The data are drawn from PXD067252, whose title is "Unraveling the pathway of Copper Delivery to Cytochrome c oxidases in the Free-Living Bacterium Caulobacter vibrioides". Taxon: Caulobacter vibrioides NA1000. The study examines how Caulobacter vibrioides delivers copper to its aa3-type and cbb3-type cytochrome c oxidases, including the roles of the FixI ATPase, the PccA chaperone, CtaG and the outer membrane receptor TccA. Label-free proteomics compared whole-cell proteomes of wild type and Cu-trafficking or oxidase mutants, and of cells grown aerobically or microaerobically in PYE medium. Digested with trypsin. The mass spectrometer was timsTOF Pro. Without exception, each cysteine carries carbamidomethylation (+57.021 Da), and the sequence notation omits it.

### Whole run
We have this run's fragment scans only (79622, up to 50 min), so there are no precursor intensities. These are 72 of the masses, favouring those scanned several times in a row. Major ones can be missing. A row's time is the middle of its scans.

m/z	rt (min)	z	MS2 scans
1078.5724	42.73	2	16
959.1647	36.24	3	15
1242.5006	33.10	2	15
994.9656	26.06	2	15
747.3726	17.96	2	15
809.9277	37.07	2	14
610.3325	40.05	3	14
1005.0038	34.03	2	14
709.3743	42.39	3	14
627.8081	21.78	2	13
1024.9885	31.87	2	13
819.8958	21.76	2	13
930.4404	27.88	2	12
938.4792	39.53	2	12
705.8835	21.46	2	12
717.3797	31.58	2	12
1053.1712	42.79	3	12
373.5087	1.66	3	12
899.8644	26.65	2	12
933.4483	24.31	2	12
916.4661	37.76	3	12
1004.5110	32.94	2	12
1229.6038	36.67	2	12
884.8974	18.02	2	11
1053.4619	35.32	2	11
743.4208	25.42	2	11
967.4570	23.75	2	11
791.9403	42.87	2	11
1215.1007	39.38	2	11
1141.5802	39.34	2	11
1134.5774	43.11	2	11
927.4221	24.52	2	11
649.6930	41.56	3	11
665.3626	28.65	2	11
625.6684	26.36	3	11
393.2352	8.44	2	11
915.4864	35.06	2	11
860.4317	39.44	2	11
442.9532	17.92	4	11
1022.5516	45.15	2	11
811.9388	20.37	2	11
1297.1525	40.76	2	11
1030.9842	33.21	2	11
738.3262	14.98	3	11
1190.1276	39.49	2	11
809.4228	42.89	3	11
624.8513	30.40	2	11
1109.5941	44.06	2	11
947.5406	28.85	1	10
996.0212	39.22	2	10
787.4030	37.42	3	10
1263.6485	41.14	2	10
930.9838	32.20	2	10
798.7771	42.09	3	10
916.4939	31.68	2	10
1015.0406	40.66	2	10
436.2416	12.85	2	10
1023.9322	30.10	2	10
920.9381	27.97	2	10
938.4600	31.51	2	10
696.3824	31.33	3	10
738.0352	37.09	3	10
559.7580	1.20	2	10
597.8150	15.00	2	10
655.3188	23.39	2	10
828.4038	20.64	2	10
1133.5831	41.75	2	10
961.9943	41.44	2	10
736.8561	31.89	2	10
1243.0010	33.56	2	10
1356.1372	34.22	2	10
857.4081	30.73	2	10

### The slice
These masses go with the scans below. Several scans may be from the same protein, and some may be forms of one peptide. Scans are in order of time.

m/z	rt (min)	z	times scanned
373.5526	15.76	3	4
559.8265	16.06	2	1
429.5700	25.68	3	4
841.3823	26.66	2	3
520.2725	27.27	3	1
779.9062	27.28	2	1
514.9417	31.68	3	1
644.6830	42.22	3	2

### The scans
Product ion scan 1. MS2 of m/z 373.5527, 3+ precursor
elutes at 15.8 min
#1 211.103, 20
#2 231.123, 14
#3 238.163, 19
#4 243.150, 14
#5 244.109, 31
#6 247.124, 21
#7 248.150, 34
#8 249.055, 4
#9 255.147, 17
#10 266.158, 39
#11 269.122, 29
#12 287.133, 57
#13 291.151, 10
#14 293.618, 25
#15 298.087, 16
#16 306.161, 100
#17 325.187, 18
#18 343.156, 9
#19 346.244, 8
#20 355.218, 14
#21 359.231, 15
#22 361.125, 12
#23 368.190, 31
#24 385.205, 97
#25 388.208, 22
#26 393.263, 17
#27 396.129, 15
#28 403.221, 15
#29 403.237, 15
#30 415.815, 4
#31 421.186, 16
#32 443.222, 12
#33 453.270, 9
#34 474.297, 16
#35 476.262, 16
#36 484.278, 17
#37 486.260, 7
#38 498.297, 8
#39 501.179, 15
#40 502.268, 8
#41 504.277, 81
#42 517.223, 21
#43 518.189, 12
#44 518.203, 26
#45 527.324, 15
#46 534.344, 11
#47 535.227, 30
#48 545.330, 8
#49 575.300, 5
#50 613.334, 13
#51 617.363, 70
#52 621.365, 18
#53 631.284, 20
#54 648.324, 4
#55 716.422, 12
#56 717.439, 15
Proposed peptide: HKHVLTVER (99%)
From: Tryptophan 2,3-dioxygenase (kynA, Q9A4E8)
Annotated peaks:
y4	504.28
y5	617.36
y2-NH3	287.13
b2-H2O	248.15
b4-H2O	484.28
b3	403.22
b6	716.42

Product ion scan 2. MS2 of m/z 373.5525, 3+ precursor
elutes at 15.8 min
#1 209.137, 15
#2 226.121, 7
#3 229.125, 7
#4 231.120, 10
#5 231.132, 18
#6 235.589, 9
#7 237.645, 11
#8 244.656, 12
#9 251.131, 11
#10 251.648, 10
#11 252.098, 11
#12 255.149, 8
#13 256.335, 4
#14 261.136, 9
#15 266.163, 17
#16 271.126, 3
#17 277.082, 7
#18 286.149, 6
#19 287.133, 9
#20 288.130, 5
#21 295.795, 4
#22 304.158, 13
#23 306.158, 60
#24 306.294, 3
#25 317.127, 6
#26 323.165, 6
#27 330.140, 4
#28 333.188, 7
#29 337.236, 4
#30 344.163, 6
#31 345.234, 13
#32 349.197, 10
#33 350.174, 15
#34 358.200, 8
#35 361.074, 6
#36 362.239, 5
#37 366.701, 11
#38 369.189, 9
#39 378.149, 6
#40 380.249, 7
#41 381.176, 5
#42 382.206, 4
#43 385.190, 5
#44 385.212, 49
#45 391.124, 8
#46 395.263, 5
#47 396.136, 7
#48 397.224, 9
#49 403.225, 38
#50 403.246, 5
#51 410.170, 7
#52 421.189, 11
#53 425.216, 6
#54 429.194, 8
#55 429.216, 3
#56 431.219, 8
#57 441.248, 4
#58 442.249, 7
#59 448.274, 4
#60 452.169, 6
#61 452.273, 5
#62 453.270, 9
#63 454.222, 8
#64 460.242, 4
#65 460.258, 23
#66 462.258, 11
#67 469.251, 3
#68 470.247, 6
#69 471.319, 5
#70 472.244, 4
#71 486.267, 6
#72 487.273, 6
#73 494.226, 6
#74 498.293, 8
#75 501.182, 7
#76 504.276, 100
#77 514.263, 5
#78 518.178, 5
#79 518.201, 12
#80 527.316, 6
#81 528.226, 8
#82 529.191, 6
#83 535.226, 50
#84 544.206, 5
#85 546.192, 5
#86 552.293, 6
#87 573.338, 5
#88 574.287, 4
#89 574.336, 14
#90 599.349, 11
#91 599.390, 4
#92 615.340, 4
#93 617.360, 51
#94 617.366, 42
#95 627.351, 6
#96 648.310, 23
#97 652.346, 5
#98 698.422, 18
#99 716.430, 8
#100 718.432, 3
The same precursor as scan 1 and at about the same time. Shared peaks include that scan's b3, b6, y4 and y5.
Proposed peptide: HKHVLTVER (99%)
From: Tryptophan 2,3-dioxygenase (kynA, Q9A4E8)
Annotated peaks:
y4	504.28
y5	617.36
b3-H2O	385.21
b3	403.23
b6-H2O	698.42
b2	266.16
y2	304.16
y5-H2O	599.35
b4(2+)	251.65
y2-NH3	287.13
b6	716.43
y2-H2O	286.15
y4-H2O	486.27

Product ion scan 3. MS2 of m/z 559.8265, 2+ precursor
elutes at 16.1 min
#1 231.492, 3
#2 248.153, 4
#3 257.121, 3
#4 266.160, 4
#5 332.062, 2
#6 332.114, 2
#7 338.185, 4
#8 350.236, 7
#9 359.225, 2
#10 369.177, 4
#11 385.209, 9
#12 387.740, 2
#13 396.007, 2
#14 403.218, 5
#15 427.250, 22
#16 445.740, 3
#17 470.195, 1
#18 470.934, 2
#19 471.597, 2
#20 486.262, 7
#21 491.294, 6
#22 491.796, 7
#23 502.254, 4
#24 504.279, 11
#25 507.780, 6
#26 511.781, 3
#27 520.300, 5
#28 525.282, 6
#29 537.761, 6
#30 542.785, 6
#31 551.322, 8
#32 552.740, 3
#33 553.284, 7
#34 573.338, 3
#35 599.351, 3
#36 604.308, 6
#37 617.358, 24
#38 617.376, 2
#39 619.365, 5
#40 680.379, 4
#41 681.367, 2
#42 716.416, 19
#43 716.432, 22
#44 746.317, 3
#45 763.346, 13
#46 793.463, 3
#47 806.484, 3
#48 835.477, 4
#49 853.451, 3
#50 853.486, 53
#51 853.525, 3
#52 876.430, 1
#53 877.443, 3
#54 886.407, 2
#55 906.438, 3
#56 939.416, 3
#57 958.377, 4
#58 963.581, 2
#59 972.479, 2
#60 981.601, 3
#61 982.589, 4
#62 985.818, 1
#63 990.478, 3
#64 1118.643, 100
Same neutral mass as scan 1, in a different charge state and at about the same time. Shared peaks include scan 1's b3, b6, y4 and y5.
Proposed peptide: HKHVLTVER (99%)
From: Tryptophan 2,3-dioxygenase (kynA, Q9A4E8)
Annotated peaks:
prec	1118.64
y7	853.49
y5	617.36
y7(2+)	427.25
y6	716.43
b6	716.42
y4	504.28
b3-H2O	385.21
y4-H2O	486.26
y8(2+) 13C	491.80
y8(2+)	491.29
b3	403.22
b2	266.16
b2-H2O	248.15
y7-H2O	835.48
y8	981.60
y5-H2O	599.35
y8-H2O	963.58

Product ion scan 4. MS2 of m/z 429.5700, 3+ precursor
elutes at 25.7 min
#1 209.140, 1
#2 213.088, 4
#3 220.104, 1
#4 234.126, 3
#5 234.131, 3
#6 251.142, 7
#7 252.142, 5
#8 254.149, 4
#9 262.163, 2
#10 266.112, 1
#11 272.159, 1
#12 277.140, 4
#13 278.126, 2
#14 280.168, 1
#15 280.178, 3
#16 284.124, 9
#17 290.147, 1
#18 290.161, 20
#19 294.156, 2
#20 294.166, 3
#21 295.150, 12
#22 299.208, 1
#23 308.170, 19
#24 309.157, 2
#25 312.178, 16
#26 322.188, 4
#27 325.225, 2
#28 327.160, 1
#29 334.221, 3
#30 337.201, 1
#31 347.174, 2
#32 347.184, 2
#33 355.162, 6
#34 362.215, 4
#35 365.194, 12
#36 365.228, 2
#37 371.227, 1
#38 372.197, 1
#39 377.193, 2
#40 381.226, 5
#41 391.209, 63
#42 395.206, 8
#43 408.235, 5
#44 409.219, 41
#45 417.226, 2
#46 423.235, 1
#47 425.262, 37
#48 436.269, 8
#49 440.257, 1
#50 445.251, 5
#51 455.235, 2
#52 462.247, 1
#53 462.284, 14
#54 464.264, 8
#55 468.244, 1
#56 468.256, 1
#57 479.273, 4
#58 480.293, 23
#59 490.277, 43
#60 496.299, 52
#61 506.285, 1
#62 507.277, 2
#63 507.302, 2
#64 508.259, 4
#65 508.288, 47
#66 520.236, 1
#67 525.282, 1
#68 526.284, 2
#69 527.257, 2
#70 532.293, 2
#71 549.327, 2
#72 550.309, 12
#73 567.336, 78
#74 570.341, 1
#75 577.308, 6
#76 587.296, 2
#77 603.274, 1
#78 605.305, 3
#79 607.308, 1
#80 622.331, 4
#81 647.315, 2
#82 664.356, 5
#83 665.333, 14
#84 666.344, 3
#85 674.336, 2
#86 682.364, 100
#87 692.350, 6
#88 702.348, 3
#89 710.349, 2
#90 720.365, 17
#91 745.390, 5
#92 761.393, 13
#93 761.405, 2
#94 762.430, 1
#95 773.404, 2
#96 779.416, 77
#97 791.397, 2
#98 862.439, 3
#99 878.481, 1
Proposed peptide: HGLTVPDAALHR (99%)
From: Tryptophan 2,3-dioxygenase (kynA, Q9A4E8)
Annotated peaks:
y6	682.36
y5	567.34
y7	779.42
b4-H2O	391.21
y4	496.30
b5	508.29
y9(2+)	490.28
b4	409.22
y3	425.26
a5	480.29
b3-H2O	290.16
b3	308.17
b7	720.37
y2	312.18
y6-NH3	665.33
y2-NH3	295.15
y5-NH3	550.31
int(PDA)	284.12
int(PDAA)	355.16
y3-NH3	408.24
a4	381.23
y6-H2O	664.36
int(GLT-H2O)	254.15
int(ALH)	322.19
int(PD)	213.09
y4-NH3	479.27
int(PDAALH)	605.31
b7-H2O	702.35
b9	862.44
b6-H2O(2+)	294.17
a3	280.18
b8	791.40
b8-H2O	773.40
y7-H2O	761.41
int(PDAAL)	468.24
int(GLTV)	371.23
int(GLT)	272.16
y8	878.48

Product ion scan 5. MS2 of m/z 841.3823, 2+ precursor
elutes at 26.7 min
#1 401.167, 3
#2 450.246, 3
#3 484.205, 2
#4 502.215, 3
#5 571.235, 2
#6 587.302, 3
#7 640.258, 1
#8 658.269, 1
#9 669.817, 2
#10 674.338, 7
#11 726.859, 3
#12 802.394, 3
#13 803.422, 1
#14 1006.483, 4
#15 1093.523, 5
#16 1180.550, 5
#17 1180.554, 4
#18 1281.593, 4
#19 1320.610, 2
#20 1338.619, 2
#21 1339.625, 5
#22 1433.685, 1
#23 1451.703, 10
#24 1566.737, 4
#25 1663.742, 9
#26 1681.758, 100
Proposed peptide: DDLGTSSGFQSHQFR (99%)
From: Tryptophan 2,3-dioxygenase (kynA, Q9A4E8)
Annotated peaks:
prec	1681.76
y13	1451.70
y5	674.34
y10	1180.55
y9	1093.52
y11	1281.59
y8	1006.48
y14	1566.74
y3	450.25
y4	587.30
y6	802.39
b4	401.17
b5	502.22
b6-H2O	571.24
y12(2+)	669.82
y12	1338.62
b5-H2O	484.21
y12-H2O	1320.61
y13-H2O	1433.69
b7-H2O	658.27

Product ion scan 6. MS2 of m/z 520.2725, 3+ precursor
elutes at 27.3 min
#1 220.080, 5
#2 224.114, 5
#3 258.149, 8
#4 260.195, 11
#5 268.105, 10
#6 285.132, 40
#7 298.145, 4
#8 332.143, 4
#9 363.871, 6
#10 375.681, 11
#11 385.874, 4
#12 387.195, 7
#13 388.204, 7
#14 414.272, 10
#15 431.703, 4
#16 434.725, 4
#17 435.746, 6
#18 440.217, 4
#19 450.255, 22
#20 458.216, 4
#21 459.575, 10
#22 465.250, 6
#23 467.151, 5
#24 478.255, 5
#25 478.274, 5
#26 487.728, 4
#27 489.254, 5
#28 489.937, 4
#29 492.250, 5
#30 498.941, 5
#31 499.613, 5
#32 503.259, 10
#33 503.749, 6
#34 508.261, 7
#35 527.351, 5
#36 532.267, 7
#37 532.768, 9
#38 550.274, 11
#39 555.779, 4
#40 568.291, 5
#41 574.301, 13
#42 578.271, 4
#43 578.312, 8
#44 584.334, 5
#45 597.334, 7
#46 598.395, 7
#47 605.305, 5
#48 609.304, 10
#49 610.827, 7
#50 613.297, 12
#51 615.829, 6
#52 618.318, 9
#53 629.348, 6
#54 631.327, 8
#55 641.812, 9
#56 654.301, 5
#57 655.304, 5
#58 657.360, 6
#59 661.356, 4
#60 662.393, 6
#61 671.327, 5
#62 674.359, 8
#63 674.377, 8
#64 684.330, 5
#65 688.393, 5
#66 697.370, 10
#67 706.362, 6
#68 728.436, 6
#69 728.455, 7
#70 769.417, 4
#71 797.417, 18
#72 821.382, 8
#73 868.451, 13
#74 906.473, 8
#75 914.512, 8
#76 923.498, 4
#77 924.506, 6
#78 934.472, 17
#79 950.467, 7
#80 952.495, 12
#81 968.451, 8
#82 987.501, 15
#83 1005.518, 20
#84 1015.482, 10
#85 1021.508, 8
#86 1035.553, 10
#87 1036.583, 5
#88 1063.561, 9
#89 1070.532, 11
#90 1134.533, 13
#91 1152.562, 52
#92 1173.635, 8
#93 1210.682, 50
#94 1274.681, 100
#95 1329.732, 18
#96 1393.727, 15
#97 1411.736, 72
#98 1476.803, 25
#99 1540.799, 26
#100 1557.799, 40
Proposed peptide: FHTERPEALAM[Oxidation]LK (99%)
From: Tryptophan 2,3-dioxygenase (kynA, Q9A4E8)
Annotated peaks:
y11	1274.68
y12	1411.74
b10	1152.56
y11-CH4SO	1210.68
b2	285.13
y12-H2O	1393.73
b6-H2O(2+)	375.68
y2	260.20
y4-CH4SO	414.27
y12-H2O(2+)	697.37
b9-NH3(2+)	532.77
b8	968.45
y10	1173.64
y10-H2O(2+)	578.31
y12-CH4SO(2+)	674.38
b9-H2O(2+)	532.27
b8-H2O	950.47
y6-CH4SO	598.40
y6	662.39
y8-H2O(2+)	435.75
y12(2+)	706.36
b5	671.33
y4	478.27
y5-CH4SO	527.35
b5-NH3	654.30
b10-NH3(2+)	568.29
prec-CH4SO(3+)	498.94
b7-H2O(2+)	440.22

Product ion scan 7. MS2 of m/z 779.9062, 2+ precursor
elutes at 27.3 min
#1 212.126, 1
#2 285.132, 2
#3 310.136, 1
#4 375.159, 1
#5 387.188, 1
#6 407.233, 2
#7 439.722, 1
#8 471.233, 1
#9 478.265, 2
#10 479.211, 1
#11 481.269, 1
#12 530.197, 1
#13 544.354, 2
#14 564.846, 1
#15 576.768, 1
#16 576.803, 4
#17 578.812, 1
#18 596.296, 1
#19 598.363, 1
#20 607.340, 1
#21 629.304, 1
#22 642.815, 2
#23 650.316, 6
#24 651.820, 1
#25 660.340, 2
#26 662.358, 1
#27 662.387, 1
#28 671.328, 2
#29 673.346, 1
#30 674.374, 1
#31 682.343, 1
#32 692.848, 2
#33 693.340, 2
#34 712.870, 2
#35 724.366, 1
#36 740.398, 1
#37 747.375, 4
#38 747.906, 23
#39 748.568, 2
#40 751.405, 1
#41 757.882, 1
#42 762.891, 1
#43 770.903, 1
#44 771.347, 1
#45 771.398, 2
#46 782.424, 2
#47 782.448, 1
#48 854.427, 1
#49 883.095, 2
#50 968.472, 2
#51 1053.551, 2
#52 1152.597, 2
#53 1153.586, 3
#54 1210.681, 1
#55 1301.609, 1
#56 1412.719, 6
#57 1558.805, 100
Same neutral mass as scan 6, in a different charge state and at about the same time. The peaks in common include scan 6's b2, b5, b8, y4 and y6.
Proposed peptide: FHTERPEALAM[Oxidation]LK (99%)
From: Tryptophan 2,3-dioxygenase (kynA, Q9A4E8)
Annotated peaks:
prec	1558.81
prec-CH4SO(2+)	747.91
b11(2+)	650.32
b12	1412.72
b10(2+)	576.80
y3	407.23
b2	285.13
b5	671.33
prec-NH3(2+)	771.40
b10	1152.60
b8	968.47
y4	478.27
prec-H2O(2+)	770.90
y11-CH4SO	1210.68
y10-NH3(2+)	578.81
y6	662.39

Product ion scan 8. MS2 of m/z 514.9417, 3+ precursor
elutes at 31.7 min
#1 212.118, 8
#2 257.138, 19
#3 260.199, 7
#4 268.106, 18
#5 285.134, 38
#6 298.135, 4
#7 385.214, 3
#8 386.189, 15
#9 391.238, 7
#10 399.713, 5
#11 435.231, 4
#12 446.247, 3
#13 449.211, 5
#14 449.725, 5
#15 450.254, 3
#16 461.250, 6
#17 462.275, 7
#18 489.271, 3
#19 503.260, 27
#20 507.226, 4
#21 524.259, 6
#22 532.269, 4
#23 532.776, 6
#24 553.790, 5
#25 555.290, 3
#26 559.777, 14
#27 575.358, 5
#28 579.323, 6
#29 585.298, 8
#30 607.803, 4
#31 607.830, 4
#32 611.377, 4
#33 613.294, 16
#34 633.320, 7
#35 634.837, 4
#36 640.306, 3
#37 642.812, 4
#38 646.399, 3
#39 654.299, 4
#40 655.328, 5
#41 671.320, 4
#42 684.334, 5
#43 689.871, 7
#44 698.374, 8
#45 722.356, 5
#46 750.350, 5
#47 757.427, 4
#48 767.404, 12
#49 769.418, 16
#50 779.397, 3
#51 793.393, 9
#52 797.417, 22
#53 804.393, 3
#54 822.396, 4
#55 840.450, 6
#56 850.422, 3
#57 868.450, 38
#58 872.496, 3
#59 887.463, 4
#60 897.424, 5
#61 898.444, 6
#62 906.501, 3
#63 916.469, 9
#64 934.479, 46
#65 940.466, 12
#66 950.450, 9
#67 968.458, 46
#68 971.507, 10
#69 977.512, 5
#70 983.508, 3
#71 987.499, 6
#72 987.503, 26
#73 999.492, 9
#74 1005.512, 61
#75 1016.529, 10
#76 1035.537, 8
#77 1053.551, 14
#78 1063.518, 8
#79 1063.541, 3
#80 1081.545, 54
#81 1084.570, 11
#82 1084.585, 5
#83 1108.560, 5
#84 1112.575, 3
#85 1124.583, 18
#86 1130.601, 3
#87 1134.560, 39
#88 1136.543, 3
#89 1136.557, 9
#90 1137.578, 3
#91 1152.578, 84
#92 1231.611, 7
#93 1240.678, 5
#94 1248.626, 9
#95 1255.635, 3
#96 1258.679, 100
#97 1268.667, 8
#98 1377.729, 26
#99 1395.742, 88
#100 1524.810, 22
Compared with scan 6, the neutral mass is about 15.99 Da lighter. Shared peaks include scan 6's b2, b5, b8, b10 and y2. Moved by the same mass, divided by the ion's charge: scan 6's y4 to 462.28, y6 to 646.40, y11 to 1258.68, y12 to 1395.74, y12(2+) to 698.37.
Proposed peptide: FHTERPEALAMLK (99%)
From: Tryptophan 2,3-dioxygenase (kynA, Q9A4E8)
Annotated peaks:
y11	1258.68
y12	1395.74
b10	1152.58
b9	1081.55
b8	968.46
b10-H2O	1134.56
b2	285.13
y12-H2O	1377.73
a2	257.14
a10	1124.58
b3	386.19
a9	1053.55
a8	940.47
b8-H2O	950.45
y12(2+)	698.37
y3	391.24
y2	260.20
y4	462.28
y12-NH3(2+)	689.87
y10(2+)	579.32
int(HTER)	524.26
y5	575.36
y11-H2O	1240.68
b7(2+)	449.21
b7	897.42
b9-H2O(2+)	532.27
b5-NH3	654.30
b5	671.32
y7-H2O	757.43
b9-H2O	1063.54
y8	872.50
y6	646.40

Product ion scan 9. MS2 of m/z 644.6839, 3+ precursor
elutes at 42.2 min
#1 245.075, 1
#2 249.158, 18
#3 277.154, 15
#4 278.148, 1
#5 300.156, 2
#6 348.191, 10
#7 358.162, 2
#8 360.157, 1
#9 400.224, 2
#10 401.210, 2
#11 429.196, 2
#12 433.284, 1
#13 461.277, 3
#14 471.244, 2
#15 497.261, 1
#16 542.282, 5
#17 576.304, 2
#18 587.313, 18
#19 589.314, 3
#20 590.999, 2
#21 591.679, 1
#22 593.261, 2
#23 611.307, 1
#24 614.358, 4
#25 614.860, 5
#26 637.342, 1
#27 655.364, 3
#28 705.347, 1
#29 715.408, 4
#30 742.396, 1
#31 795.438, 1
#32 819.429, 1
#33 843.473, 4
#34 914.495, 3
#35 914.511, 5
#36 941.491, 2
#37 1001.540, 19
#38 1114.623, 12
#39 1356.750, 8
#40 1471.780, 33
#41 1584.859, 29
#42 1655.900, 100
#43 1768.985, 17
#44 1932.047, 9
Proposed peptide: YLALDELLSAQKPLSDR (99%)
From: Tryptophan 2,3-dioxygenase (kynA, Q9A4E8)
Annotated peaks:
y15	1655.90
y13	1471.78
y14	1584.86
y9	1001.54
a2	249.16
y5	587.31
y16	1768.99
b2	277.15
y10	1114.62
b3	348.19
prec	1932.05
y12	1356.75
y8	914.51
y11(2+) 13C	614.86
y11(2+)	614.36
y6	715.41
y7	843.47
b4	461.28
int(LDEL)	471.24
int(ALDE)	429.20
int(LDE)	358.16
int(ALD)	300.16
b5	576.30
b6	705.35
int(DE)	245.08
a4	433.28

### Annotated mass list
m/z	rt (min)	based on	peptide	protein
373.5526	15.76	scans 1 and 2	HKHVLTVER	kynA
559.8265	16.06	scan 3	HKHVLTVER	kynA
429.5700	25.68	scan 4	HGLTVPDAALHR	kynA
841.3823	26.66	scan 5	DDLGTSSGFQSHQFR	kynA
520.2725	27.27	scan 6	FHTERPEALAM[Oxidation]LK	kynA
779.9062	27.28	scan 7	FHTERPEALAM[Oxidation]LK	kynA
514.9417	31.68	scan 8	FHTERPEALAMLK	kynA
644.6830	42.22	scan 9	YLALDELLSAQKPLSDR	kynA

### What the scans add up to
- Scans 1, 2, 3, 4, 5, 6, 7, 8 and 9: 5 peptides of Tryptophan 2,3-dioxygenase (kynA, Q9A4E8). These scans cover residues 10-26, 99-113, 129-141, 160-171 and 219-227 of its 263 residues.